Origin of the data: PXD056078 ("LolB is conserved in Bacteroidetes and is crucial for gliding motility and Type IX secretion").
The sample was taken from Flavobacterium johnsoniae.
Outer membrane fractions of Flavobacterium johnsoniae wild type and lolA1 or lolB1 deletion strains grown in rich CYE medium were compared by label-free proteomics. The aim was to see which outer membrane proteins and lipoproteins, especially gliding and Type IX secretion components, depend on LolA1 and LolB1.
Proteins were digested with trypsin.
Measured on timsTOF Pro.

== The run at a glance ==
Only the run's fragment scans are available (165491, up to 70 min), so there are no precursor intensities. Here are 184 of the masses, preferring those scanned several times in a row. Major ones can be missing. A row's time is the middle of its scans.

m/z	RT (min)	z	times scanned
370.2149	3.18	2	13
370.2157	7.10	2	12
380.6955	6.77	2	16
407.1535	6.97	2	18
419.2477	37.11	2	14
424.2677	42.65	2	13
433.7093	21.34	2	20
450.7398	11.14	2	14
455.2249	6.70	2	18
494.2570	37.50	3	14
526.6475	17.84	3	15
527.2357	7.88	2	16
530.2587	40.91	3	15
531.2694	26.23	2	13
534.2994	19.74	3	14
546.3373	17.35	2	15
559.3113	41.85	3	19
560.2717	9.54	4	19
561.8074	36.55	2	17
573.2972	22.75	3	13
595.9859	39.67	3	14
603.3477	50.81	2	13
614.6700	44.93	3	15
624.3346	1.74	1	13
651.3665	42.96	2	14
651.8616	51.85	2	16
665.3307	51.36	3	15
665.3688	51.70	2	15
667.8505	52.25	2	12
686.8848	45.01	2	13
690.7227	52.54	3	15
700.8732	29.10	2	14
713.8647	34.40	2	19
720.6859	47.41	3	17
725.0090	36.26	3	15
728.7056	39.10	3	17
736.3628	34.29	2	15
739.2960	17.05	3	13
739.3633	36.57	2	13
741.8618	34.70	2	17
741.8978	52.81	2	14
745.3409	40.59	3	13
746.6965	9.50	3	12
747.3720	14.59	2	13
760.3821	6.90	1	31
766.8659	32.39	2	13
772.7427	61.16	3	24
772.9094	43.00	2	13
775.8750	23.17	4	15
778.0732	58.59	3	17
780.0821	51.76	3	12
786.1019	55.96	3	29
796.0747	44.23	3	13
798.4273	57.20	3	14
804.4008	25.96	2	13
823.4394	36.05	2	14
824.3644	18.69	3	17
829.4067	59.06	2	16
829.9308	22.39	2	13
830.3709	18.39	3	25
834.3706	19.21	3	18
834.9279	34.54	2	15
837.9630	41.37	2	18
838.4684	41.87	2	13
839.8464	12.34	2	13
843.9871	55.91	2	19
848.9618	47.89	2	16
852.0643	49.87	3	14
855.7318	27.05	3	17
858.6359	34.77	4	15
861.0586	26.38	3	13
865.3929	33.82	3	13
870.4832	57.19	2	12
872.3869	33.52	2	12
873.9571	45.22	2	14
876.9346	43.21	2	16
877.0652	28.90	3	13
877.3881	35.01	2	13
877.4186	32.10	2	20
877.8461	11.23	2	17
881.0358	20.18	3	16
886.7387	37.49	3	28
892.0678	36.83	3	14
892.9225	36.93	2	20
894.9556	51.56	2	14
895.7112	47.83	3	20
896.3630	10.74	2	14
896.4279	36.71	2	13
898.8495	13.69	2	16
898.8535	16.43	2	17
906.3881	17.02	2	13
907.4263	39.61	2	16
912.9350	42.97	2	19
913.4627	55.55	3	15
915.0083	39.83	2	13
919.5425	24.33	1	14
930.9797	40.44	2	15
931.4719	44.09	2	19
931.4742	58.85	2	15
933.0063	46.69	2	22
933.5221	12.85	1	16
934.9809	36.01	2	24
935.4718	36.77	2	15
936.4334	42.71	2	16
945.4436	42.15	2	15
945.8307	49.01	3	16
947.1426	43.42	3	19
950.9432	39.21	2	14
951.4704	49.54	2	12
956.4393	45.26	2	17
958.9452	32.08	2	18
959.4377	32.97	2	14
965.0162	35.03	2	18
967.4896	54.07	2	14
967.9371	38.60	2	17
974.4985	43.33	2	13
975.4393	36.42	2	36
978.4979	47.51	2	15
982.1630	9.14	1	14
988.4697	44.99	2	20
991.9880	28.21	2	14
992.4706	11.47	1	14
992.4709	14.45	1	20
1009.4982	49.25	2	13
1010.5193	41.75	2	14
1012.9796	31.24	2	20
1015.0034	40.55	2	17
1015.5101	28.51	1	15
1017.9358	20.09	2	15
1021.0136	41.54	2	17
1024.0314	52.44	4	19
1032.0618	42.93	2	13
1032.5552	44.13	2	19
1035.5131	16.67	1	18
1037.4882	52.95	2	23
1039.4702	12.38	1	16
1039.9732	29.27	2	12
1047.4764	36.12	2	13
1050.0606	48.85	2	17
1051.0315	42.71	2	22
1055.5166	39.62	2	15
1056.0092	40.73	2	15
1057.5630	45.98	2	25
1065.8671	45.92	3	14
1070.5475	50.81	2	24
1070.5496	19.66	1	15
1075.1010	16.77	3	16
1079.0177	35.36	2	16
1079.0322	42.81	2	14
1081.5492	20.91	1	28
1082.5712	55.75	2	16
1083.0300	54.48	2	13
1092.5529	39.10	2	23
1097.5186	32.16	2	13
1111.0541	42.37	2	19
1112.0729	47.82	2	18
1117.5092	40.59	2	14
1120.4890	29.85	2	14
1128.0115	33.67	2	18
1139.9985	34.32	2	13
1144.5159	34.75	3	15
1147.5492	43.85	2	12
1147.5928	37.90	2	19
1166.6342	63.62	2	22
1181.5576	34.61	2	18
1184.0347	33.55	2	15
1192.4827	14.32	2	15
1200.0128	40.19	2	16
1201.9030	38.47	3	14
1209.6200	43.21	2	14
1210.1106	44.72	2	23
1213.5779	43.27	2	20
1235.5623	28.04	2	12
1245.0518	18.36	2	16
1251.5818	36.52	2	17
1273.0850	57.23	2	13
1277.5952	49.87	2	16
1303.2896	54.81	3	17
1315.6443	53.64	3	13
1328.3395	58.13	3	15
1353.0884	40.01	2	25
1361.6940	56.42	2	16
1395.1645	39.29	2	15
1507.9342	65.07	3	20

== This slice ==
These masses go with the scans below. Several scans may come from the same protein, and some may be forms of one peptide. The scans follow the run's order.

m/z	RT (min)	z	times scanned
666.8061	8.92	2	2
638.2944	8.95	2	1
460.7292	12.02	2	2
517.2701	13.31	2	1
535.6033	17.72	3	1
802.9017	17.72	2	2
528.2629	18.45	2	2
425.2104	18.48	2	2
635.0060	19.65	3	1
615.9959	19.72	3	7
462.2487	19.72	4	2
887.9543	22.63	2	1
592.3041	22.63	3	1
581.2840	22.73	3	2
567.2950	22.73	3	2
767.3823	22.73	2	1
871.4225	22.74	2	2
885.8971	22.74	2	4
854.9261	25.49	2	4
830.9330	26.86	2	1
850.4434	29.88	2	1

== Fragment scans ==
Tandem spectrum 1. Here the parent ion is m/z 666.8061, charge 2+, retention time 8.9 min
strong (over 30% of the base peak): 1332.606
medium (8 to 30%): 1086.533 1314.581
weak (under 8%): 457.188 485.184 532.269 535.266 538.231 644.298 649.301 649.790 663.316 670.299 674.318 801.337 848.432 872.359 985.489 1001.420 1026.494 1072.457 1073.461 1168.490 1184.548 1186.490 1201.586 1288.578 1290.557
Best hit: MDTHK[+57.0215]MAEANK
Est. probability: 75%
Close rivals: none
Peaks accounted for:
  532.269 y5
  663.316 y6
  848.432 y7
  985.489 y8
  1086.533 y9
  1201.586 y10
  485.184 b4
  670.299 b5
  801.337 b6
  872.359 b7
  1001.420 b8
  1072.457 b9
  1186.490 b10
  535.266 y9-NH3++
  1184.548 y10-NH3
  1168.490 b10-H2O
  457.188 a4
  1332.606 precursor

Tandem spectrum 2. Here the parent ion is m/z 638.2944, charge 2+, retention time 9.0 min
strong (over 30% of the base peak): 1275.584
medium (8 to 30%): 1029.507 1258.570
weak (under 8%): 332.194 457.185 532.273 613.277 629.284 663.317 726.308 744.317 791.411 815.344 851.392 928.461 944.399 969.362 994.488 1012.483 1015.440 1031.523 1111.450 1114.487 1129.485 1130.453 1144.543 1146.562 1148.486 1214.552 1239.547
Best hit: MDTHKMAEANK
Est. probability: 99%
Close rivals: none
Peaks accounted for:
  332.194 y3
  532.273 y5
  663.317 y6
  791.411 y7
  928.461 y8
  1029.507 y9
  1144.543 y10
  613.277 b5
  744.317 b6
  815.344 b7
  944.399 b8
  1015.440 b9
  1129.485 b10
  1012.483 y9-NH3
  726.308 b6-H2O
  1111.450 b10-H2O
  629.284 precursor-H2O++
  1275.584 precursor

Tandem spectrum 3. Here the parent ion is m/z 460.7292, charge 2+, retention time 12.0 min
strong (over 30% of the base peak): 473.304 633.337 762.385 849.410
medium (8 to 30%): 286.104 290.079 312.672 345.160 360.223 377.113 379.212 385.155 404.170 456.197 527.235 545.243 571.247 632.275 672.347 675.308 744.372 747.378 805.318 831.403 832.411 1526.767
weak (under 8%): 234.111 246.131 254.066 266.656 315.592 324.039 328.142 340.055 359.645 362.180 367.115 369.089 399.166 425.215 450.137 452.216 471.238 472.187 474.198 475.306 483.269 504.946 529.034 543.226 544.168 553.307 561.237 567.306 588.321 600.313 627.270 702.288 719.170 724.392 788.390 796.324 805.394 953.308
Best hit: ASEC[+57.0215]LAAAK
Est. probability: 99%
Close rivals: none
Peaks accounted for:
  360.223 y4
  473.304 y5
  633.337 y6
  762.385 y7
  849.410 y8
  425.215 y8++
  561.237 b5
  632.275 b6
  744.372 y7-H2O
  831.403 y8-H2O
  543.226 b5-H2O
  452.216 precursor-NH3++
  290.079 internal-EC[+57.0215]
  345.160 internal-C[+57.0215]LA
  377.113 internal-SEC[+57.0215]

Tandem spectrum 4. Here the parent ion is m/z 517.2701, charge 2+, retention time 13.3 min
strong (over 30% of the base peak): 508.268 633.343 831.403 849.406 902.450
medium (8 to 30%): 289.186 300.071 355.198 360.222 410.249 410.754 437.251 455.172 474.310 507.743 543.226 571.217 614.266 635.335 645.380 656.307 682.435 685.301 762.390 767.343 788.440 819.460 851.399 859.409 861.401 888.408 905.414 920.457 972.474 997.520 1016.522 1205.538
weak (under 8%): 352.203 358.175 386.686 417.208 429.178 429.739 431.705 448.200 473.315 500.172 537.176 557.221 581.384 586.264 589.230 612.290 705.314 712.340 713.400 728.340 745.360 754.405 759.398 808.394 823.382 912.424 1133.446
Relative to scan 3, the neutral mass is about 113.08 Da heavier. Recurring here: scan 3's y4, y5, y6, y7 and y8. Moved by the same mass: scan 3's b6 to 745.360 (b7 here).
Best hit: LASEC[+57.0215]LAAAK
Est. probability: 99%
Close rivals: none
Peaks accounted for:
  289.186 y3
  360.222 y4
  473.315 y5
  633.343 y6
  762.390 y7
  849.406 y8
  920.457 y9
  745.360 b7
  831.403 y8-H2O
  902.450 y9-H2O
  543.226 b5-H2O
  656.307 b6-H2O
  508.268 precursor-H2O++

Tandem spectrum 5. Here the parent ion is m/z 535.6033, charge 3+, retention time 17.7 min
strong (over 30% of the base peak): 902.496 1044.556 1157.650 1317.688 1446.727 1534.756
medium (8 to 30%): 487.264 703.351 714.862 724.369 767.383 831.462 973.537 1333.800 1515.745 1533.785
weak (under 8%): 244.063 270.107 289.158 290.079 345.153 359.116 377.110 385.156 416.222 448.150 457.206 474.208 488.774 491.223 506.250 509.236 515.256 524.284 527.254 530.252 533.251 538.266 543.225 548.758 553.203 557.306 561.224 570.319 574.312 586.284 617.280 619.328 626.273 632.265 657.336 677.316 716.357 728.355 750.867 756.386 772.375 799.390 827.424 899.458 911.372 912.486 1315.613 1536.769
Relative to scan 3, the neutral mass is about 684.34 Da heavier. Recurring here: that scan's b5 and b6. Moved by the same mass: that scan's y4 to 1044.556 (y11 here), y5 to 1157.650 (y12 here), y6 to 1317.688 (y13 here), y7 to 1446.727 (y14 here), y8 to 1533.785 (y15 here).
Best hit: ASEC[+57.0215]LAAAKEEGAAVK
Est. probability: 99%
Close rivals: none
Peaks accounted for:
  574.312 y6
  703.351 y7
  831.462 y8
  902.496 y9
  973.537 y10
  487.264 y10++
  1044.556 y11
  1157.650 y12
  1317.688 y13
  1446.727 y14
  1533.785 y15
  767.383 y15++
  448.150 b4
  561.224 b5
  632.265 b6
  570.319 y12-H2O++
  714.862 y14-H2O++
  1515.745 y15-H2O
  270.107 b3-H2O
  543.225 b5-H2O
  290.079 internal-EC[+57.0215]
  377.110 internal-SEC[+57.0215]

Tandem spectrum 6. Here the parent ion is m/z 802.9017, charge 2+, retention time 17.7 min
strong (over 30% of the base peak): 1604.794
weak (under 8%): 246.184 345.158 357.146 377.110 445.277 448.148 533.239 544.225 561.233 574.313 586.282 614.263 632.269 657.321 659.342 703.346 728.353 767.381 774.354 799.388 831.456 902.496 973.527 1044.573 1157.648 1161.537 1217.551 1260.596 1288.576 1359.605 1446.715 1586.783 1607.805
Same neutral mass as scan 5, at another charge and at about the same time. The peaks in common include scan 5's y6, y8, y9, y10, y11, y12, y14 and y15++.
Best hit: ASEC[+57.0215]LAAAKEEGAAVK
Est. probability: 99%
Close rivals: none
Peaks accounted for:
  246.184 y2
  445.277 y5
  574.313 y6
  831.456 y8
  902.496 y9
  973.527 y10
  1044.573 y11
  1157.648 y12
  659.342 y13++
  1446.715 y14
  767.381 y15++
  448.148 b4
  561.233 b5
  632.269 b6
  774.354 b8
  1217.551 b12
  1288.576 b13
  1359.605 b14
  614.263 b6-H2O
  533.239 a5
  1604.794 precursor
  345.158 internal-C[+57.0215]LA
  377.110 internal-SEC[+57.0215]

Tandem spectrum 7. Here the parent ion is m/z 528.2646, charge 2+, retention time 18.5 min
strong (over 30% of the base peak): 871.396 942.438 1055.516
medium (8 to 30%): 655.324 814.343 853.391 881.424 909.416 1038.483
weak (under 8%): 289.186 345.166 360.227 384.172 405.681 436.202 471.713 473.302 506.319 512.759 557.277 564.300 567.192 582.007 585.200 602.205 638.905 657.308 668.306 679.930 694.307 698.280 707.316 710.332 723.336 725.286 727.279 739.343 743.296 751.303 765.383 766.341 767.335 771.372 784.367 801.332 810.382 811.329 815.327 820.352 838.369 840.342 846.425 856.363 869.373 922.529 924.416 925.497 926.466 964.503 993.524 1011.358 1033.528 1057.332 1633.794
Compared with scan 4, this peptide measures about 21.99 Da heavier. Shared peaks include that scan's y3 and y4. Shifted by that mass: scan 4's b7 to 767.335, y7 to 784.367, y8 to 871.396, y9 to 942.438.
Best hit: LASEC[+57.0215]LAAAK, carrying a sodium ion in place of a proton (+21.982 Da) at an undetermined site
Est. probability: 90%
Close rivals: none
Peaks accounted for:
  289.186 y3
  360.227 y4
  473.302 y5
  784.367 y7
  871.396 y8
  436.202 y8++
  942.438 y9
  471.713 y9++
  767.335 b7
  838.369 b8
  909.416 b9
  766.341 y7-H2O
  384.172 y7-NH3++
  853.391 y8-H2O
  924.416 y9-H2O
  820.352 b8-H2O
  739.343 a7
  810.382 a8
  1055.516 precursor

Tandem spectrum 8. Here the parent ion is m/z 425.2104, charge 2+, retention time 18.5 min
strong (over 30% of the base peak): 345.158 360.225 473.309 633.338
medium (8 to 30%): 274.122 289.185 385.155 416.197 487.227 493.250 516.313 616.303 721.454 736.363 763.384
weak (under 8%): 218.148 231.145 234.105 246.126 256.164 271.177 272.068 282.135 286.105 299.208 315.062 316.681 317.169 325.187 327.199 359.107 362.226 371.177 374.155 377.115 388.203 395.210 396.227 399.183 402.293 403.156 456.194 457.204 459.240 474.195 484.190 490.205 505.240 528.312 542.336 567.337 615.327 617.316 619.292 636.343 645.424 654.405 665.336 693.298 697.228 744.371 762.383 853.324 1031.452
Compared with scan 3, the neutral mass is about 71.04 Da lighter. Shared peaks include scan 3's y4, y5, y6 and y7. Moved by the same mass: scan 3's b5 to 490.205 (b4 here).
Best hit: SEC[+57.0215]LAAAK
Est. probability: 99%
Close rivals: none
Peaks accounted for:
  218.148 y2
  289.185 y3
  360.225 y4
  473.309 y5
  633.338 y6
  317.169 y6++
  762.383 y7
  377.115 b3
  490.205 b4
  271.177 y3-H2O
  616.303 y6-NH3
  744.371 y7-H2O
  359.107 b3-H2O
  416.197 precursor-H2O++
  246.126 internal-C[+57.0215]L-CO
  256.164 internal-LAA
  274.122 internal-C[+57.0215]L
  345.158 internal-C[+57.0215]LA

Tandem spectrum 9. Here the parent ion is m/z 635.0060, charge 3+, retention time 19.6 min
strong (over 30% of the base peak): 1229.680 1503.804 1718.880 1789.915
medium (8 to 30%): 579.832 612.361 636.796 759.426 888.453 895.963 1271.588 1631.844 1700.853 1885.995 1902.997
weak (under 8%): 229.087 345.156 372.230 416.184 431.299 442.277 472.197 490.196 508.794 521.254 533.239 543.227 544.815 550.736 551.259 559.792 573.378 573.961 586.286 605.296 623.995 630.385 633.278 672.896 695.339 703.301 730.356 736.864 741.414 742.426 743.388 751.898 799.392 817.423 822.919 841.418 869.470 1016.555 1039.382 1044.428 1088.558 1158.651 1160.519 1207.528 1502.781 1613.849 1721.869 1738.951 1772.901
Compared with scan 4, this peptide measures about 869.47 Da heavier. Shifted by that mass: that scan's y3 to 1158.651 (y11 here), y4 to 1229.680 (y12 here), y6 to 1502.781 (y14 here), y7 to 1631.844 (y15 here), y8 to 1718.880 (y16 here).
Best hit: LASEC[+57.0215]LAAAKEEGAAVK[+57.0215]K
Est. probability: 65%
Close rivals: LASEC[+57.0215]LAAAKEEGAAVKK[+57.0215] (5%)
The doubt is over which residue is modified.
Peaks accounted for, assuming the first:
  431.299 y3
  573.378 y5
  630.385 y6
  759.426 y7
  1016.555 y9
  508.794 y9++
  1158.651 y11
  579.832 y11++
  1229.680 y12
  1502.781 y14
  751.898 y14++
  1631.844 y15
  1718.880 y16
  1789.915 y17
  736.864 b15++
  741.414 y7-H2O
  743.388 y14-NH3++
  1613.849 y15-H2O
  1700.853 y16-H2O
  1772.901 y17-NH3
  543.227 b5-H2O
  1902.997 precursor
  490.196 internal-SEC[+57.0215]L

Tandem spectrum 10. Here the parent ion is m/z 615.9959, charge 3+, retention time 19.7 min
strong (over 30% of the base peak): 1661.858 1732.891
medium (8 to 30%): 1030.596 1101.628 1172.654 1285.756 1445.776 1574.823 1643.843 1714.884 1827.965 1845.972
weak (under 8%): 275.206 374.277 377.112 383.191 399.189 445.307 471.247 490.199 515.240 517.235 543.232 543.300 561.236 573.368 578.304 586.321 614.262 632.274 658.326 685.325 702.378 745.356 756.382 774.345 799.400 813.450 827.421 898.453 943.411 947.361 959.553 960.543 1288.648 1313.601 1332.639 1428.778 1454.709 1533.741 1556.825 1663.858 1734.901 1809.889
Compared with scan 4, this peptide measures about 812.44 Da heavier. Recurring here: that scan's b7. Shifted by that mass: scan 4's y3 to 1101.628 (y11 here), y4 to 1172.654 (y12 here), y5 to 1285.756 (y13 here), y6 to 1445.776 (y14 here), y7 to 1574.823 (y15 here).
Best hit: LASEC[+57.0215]LAAAKEEGAAVKK
Est. probability: 99%
Close rivals: none
Peaks accounted for:
  275.206 y2
  374.277 y3
  445.307 y4
  573.368 y6
  959.553 y9
  1030.596 y10
  1101.628 y11
  1172.654 y12
  1285.756 y13
  1445.776 y14
  1574.823 y15
  1661.858 y16
  1732.891 y17
  578.304 y17+++
  561.236 b5
  745.356 b7
  813.450 y8-H2O
  1556.825 y15-H2O
  1643.843 y16-H2O
  1714.884 y17-H2O
  383.191 b4-H2O
  543.232 b5-H2O
  1313.601 b13-NH3
  1454.709 b15-H2O
  1845.972 precursor
  377.112 internal-SEC[+57.0215]
  490.199 internal-SEC[+57.0215]L

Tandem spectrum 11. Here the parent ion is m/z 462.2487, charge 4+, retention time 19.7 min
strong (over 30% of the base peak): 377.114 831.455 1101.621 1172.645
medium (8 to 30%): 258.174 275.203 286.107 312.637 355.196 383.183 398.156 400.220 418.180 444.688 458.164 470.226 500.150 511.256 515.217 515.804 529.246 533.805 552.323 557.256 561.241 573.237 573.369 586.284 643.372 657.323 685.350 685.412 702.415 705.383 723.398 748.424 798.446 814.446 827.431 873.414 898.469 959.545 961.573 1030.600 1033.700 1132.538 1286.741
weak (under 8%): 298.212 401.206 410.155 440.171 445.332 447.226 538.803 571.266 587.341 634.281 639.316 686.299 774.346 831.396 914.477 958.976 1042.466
Same neutral mass as scan 10, in a different charge state and at about the same time. The peaks in common include scan 10's b5, y2, y6, y9, y10, y11 and y12.
Best hit: LASEC[+57.0215]LAAAKEEGAAVKK
Est. probability: 99%
Close rivals: none
Peaks accounted for:
  275.203 y2
  573.369 y6
  702.415 y7
  831.455 y8
  959.545 y9
  1030.600 y10
  515.804 y10++
  1101.621 y11
  1172.645 y12
  643.372 y13++
  723.398 y14++
  401.206 b4
  561.241 b5
  814.446 y8-NH3
  377.114 internal-SEC[+57.0215]
  400.220 internal-AAKE

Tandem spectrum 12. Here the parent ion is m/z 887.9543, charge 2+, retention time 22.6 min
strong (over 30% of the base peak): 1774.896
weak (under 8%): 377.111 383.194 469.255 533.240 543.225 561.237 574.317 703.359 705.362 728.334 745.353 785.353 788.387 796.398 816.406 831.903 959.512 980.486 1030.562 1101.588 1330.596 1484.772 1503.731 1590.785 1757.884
Relative to scan 11, the neutral mass is about 71.07 Da lighter. The peaks in common include scan 11's b5. Shifted by that mass: scan 11's y10 to 959.512 (y9 here), y11 to 1030.562 (y10 here), y12 to 1101.588 (y11 here).
Best hit: LASEC[+57.0215]LAAAK[+57.0215]EEGAAVK
Est. probability: 70%
Close rivals: none
Peaks accounted for:
  574.317 y6
  703.359 y7
  959.512 y9
  1030.562 y10
  1101.588 y11
  1503.731 y14
  1590.785 y15
  561.237 b5
  745.353 b7
  816.406 b8
  383.194 b4-H2O
  543.225 b5-H2O
  533.240 a5
  1774.896 precursor
  377.111 internal-SEC[+57.0215]

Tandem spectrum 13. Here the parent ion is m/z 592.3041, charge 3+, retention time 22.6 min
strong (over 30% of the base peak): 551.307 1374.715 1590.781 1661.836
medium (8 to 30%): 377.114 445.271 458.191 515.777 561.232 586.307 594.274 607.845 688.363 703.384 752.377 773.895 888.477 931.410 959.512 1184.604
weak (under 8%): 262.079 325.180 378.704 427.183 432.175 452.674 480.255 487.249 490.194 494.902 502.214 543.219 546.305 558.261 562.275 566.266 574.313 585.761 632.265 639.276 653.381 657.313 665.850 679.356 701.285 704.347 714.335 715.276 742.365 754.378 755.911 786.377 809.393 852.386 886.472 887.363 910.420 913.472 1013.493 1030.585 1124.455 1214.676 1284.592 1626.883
Best hit: LASEC[+57.0215]LAAAK[+57.0215]EEGAAVK
Est. probability: 45%
Close rivals: LASEC[+57.0215]LAAAKE[+57.0215]EGAAVK (25%)
The doubt is over which residue is modified.
Peaks accounted for, assuming the first:
  445.271 y5
  574.313 y6
  888.477 y8
  959.512 y9
  480.255 y9++
  515.777 y10++
  551.307 y11++
  1214.676 y12
  607.845 y12++
  1374.715 y13
  752.377 y14++
  1590.781 y15
  1661.836 y16
  561.232 b5
  679.356 y13-NH3++
  543.219 b5-H2O
  657.313 b12-NH3++
  586.307 precursor-H2O+++
  377.114 internal-SEC[+57.0215]
  490.194 internal-SEC[+57.0215]L

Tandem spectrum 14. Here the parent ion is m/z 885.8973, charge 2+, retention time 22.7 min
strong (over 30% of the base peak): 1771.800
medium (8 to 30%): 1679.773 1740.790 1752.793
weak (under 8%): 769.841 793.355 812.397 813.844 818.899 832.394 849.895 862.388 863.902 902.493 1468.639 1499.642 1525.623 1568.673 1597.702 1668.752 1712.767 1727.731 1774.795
Best hit: LASEC[+57.0215]LAAAKEEGAAVK, carrying an iron(III) ion in place of three protons (+52.911 Da) at an undetermined site
Est. probability: 40%
Close rivals: none
Peaks accounted for:
  902.493 y9
  1499.642 y14
  1525.623 b15
  1568.673 y15-H2O

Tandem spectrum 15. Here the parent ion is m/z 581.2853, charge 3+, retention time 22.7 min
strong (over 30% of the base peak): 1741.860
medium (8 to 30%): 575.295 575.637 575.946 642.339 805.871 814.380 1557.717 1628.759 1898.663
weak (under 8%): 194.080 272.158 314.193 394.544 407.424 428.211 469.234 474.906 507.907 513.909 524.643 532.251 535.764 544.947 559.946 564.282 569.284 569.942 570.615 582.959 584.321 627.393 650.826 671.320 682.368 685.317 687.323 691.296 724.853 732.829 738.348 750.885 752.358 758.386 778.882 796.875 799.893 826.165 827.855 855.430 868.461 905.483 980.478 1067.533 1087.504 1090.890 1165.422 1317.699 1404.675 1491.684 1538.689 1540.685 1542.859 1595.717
Best hit: LASEC[+57.0215]LAAAKEEGAAVK, carrying an aluminium ion in place of three protons (+23.958 Da) at an undetermined site
Est. probability: 25%
Close rivals: none
Peaks accounted for:
  855.430 y8
  428.211 y8++
  671.320 y13++
  1557.717 y15
  1628.759 y16
  272.158 b3
  1595.717 b16
  980.478 y10-NH3
  1540.685 y15-NH3
  805.871 y16-H2O++
  564.282 b11-NH3++

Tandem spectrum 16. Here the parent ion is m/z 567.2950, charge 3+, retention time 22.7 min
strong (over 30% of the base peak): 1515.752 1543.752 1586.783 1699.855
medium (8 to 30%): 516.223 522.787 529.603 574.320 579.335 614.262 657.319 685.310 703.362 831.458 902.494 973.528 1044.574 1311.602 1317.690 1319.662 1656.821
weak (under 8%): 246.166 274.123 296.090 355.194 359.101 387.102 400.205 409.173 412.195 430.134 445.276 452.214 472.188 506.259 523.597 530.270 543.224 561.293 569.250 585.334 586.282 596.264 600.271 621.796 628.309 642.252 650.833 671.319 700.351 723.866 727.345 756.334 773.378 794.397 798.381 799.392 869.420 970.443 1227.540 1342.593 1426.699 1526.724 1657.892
Relative to scan 6, this peptide measures about 95.07 Da heavier. The peaks in common include that scan's y5, y6, y8, y9, y10 and y11. Moved by the same mass: that scan's b4 to 543.224 (b5 here), b6 to 727.345 (b7 here), b8 to 869.420 (b9 here).
Best hit: LAS[-18.0106]EC[+57.0215]LAAAKEEGAAVK
Est. probability: 80%
Close rivals: LASE[-18.0106]C[+57.0215]LAAAKEEGAAVK (5%)
The doubt is over which residue is modified.
Peaks accounted for, assuming the first:
  445.276 y5
  574.320 y6
  703.362 y7
  831.458 y8
  902.494 y9
  973.528 y10
  1044.574 y11
  522.787 y11++
  579.335 y12++
  1317.690 y13
  723.866 y14++
  1515.752 y15
  1586.783 y16
  529.603 y16+++
  543.224 b5
  727.345 b7
  798.381 b8
  869.420 b9
  628.309 b12++
  650.833 y13-NH3++
  561.293 precursor-H2O+++
  274.123 internal-C[+57.0215]L
  359.101 internal-S[-18.0106]EC[+57.0215]
  472.188 internal-S[-18.0106]EC[+57.0215]L

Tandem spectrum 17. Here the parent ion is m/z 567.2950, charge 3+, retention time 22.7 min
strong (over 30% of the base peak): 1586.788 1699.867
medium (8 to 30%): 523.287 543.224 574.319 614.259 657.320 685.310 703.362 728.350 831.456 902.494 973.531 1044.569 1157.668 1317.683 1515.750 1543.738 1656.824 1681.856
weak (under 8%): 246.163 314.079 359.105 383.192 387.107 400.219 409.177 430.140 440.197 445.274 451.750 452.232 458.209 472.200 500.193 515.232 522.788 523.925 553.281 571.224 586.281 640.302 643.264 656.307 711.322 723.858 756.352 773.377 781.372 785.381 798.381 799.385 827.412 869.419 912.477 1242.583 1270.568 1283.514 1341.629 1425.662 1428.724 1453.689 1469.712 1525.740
Against scan 6, the neutral mass is about 95.07 Da heavier. The peaks in common include that scan's y5, y6, y8, y9, y10 and y11. Moved by the same mass: scan 6's b4 to 543.224 (b5 here), b5 to 656.307 (b6 here), b8 to 869.419 (b9 here).
Best hit: LAS[-18.0106]EC[+57.0215]LAAAKEEGAAVK
Est. probability: 70%
Close rivals: LASE[-18.0106]C[+57.0215]LAAAKEEGAAVK (20%)
The doubt is over which residue is modified.
Peaks accounted for, assuming the first:
  445.274 y5
  574.319 y6
  703.362 y7
  831.456 y8
  902.494 y9
  451.750 y9++
  973.531 y10
  1044.569 y11
  522.788 y11++
  1317.683 y13
  1515.750 y15
  1586.788 y16
  383.192 b4
  543.224 b5
  656.307 b6
  798.381 b8
  869.419 b9
  1428.724 y14-H2O
  785.381 y16-NH3++
  515.232 a5
  1699.867 precursor
  359.105 internal-S[-18.0106]EC[+57.0215]
  400.219 internal-AAKE
  430.140 internal-AS[-18.0106]EC[+57.0215]

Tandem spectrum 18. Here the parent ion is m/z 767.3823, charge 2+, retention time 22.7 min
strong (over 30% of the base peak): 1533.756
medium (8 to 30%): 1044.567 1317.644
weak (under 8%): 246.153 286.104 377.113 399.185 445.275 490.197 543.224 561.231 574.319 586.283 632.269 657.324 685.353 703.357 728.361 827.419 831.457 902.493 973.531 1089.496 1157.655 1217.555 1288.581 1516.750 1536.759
Compared with scan 5, this peptide measures about 71.04 Da lighter. The peaks in common include that scan's y6, y7, y8, y9, y10, y11 and y12. Shifted by that mass: that scan's b4 to 377.113 (b3 here), b5 to 490.197 (b4 here), b6 to 561.231 (b5 here).
Best hit: SEC[+57.0215]LAAAKEEGAAVK
Est. probability: 99%
Close rivals: none
Peaks accounted for:
  445.275 y5
  574.319 y6
  703.357 y7
  831.457 y8
  902.493 y9
  973.531 y10
  1044.567 y11
  1157.655 y12
  377.113 b3
  490.197 b4
  561.231 b5
  632.269 b6
  1089.496 b10
  1217.555 b12
  1288.581 b13
  685.353 y7-H2O
  543.224 b5-H2O
  1533.756 precursor

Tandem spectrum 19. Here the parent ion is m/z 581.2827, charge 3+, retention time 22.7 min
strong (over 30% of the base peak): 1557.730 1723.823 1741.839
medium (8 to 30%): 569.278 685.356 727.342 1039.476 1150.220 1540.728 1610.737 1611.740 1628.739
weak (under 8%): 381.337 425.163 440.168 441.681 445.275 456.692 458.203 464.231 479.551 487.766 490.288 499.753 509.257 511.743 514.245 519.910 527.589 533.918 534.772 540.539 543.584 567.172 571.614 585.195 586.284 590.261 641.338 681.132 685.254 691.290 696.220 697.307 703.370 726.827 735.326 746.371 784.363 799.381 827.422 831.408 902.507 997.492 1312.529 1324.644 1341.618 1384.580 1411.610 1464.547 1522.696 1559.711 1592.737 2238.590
Best hit: LASEC[+57.0215]LAAAKEEGAAVK with an aluminium ion in place of three protons (+23.958 Da); the site is not settled
Est. probability: 40%
Close rivals: none
Peaks accounted for:
  445.275 y5
  703.370 y7
  902.507 y9
  1557.730 y15
  519.910 y15+++
  1628.739 y16
  425.163 b4
  585.195 b5
  1039.476 b10
  685.356 y7-H2O
  726.827 y14-H2O++
  727.342 y14-NH3++
  1610.737 y16-H2O
  1611.740 y16-NH3
  567.172 b5-H2O
  1741.839 precursor

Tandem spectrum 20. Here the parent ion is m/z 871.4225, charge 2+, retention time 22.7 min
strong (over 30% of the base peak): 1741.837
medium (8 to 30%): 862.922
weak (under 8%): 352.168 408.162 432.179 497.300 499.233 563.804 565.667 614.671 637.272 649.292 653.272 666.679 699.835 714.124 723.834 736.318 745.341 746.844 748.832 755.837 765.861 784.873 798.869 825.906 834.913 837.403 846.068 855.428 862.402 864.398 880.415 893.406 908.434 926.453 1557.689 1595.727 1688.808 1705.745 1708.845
Best hit: LASEC[+57.0215]LAAAKEEGAAVK plus an aluminium ion in place of three protons (+23.958 Da), site not determined
Est. probability: 40%
Close rivals: none
Peaks accounted for:
  855.428 y8
  926.453 y9
  1557.689 y15
  745.341 b7
  649.292 b12++
  748.832 b15++
  1595.727 b16
  837.403 y8-H2O
  908.434 y9-H2O
  862.402 precursor-H2O++
  862.922 precursor-NH3++
  1741.837 precursor

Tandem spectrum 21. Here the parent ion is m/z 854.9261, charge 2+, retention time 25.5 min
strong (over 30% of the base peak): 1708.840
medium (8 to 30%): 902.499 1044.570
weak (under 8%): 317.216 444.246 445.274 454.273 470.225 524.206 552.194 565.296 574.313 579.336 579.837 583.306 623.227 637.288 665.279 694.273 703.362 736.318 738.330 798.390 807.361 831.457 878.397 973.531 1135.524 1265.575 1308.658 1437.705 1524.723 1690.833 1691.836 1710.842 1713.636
Relative to scan 6, this peptide measures about 104.05 Da heavier. The peaks in common include scan 6's y5, y6, y8, y9, y10 and y11. Moved by the same mass: scan 6's b4 to 552.194 (b5 here), b5 to 665.279 (b6 here), b6 to 736.318 (b7 here), b8 to 878.397 (b9 here).
Best hit: LASEC[+47.9847]LAAAKEEGAAVK
Est. probability: 90%
Close rivals: none
Peaks accounted for:
  317.216 y3
  445.274 y5
  574.313 y6
  703.362 y7
  831.457 y8
  902.499 y9
  973.531 y10
  1044.570 y11
  579.336 y12++
  1308.658 y13
  1437.705 y14
  1524.723 y15
  798.390 y16++
  552.194 b5
  665.279 b6
  736.318 b7
  807.361 b8
  878.397 b9
  1135.524 b11
  524.206 a5
  637.288 a6
  1708.840 precursor

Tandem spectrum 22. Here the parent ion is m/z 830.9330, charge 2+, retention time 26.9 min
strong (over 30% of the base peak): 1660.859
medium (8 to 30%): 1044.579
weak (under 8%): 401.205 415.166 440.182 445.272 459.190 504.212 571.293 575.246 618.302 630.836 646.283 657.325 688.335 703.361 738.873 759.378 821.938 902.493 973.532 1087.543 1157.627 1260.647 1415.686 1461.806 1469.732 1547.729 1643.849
Against scan 21, this peptide measures about 47.99 Da lighter. Shared peaks include scan 21's y5, y7, y9, y10 and y11. Shifted by that mass: that scan's b5 to 504.212, b7 to 688.335, b8 to 759.378, b11 to 1087.543, y13 to 1260.647.
Best hit: LASECLAAAKEEGAAVK
Est. probability: 99%
Close rivals: none
Peaks accounted for:
  445.272 y5
  703.361 y7
  902.493 y9
  973.532 y10
  1044.579 y11
  1260.647 y13
  630.836 y13++
  738.873 y15++
  401.205 b4
  504.212 b5
  688.335 b7
  759.378 b8
  1087.543 b11
  1415.686 b15
  821.938 precursor-H2O++
  1660.859 precursor

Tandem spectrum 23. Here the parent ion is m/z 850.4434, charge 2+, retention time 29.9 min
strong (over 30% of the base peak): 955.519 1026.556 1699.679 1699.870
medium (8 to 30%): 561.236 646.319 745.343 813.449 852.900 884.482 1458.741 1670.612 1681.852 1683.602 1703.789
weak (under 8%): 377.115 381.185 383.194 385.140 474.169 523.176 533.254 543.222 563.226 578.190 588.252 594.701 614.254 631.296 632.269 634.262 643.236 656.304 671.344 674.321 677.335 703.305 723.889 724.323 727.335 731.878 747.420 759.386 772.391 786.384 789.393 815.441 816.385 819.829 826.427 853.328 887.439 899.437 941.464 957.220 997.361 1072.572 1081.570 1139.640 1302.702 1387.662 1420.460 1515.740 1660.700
Best hit: no confident match

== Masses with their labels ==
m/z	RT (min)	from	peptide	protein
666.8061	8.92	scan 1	MDTHK[+57.0215]MAEANK (uncertain)	rpsG, if the peptide is right
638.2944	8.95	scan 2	MDTHKMAEANK	rpsG
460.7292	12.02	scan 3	ASEC[+57.0215]LAAAK	rpsG
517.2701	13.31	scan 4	LASEC[+57.0215]LAAAK	rpsG
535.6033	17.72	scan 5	ASEC[+57.0215]LAAAKEEGAAVK	rpsG
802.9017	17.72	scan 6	ASEC[+57.0215]LAAAKEEGAAVK	rpsG
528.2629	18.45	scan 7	LASEC[+57.0215]LAAAK plus a sodium ion in place of a proton (+21.982 Da), site not determined	rpsG
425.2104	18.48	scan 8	SEC[+57.0215]LAAAK	rpsG
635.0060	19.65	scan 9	LASEC[+57.0215]LAAAKEEGAAVK[+57.0215]K (uncertain)	rpsG, if the peptide is right
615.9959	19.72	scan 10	LASEC[+57.0215]LAAAKEEGAAVKK	rpsG
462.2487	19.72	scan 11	LASEC[+57.0215]LAAAKEEGAAVKK	rpsG
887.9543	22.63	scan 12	LASEC[+57.0215]LAAAK[+57.0215]EEGAAVK (uncertain)	rpsG, if the peptide is right
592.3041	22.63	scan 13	LASEC[+57.0215]LAAAK[+57.0215]EEGAAVK (only a guess)	rpsG, if the peptide is right
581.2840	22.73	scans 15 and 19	LASEC[+57.0215]LAAAKEEGAAVK and an aluminium ion in place of three protons (+23.958 Da), position not fixed by the fragments (only a guess)	rpsG, if the peptide is right
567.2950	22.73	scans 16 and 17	LAS[-18.0106]EC[+57.0215]LAAAKEEGAAVK (site uncertain)	rpsG
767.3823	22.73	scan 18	SEC[+57.0215]LAAAKEEGAAVK	rpsG
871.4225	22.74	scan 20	LASEC[+57.0215]LAAAKEEGAAVK with an aluminium ion in place of three protons (+23.958 Da); the site is not settled (only a guess)	rpsG, if the peptide is right
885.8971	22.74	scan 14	LASEC[+57.0215]LAAAKEEGAAVK + an iron(III) ion in place of three protons (+52.911 Da) (site open) (only a guess)	rpsG, if the peptide is right
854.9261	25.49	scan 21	LASEC[+47.9847]LAAAKEEGAAVK	rpsG
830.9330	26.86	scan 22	LASECLAAAKEEGAAVK	rpsG
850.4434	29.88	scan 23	unknown	-

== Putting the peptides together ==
- Scans 2, 3, 4, 5, 6, 7, 8, 10, 11, 16, 17, 18, 21 and 22: 8 peptides of Small ribosomal subunit protein uS7 (rpsG, A5FMY4). These scans cover residues 122-139 and 141-151 of its 158 residues. Scans 1, 9, 12, 13, 14, 15, 19 and 20 may belong here too.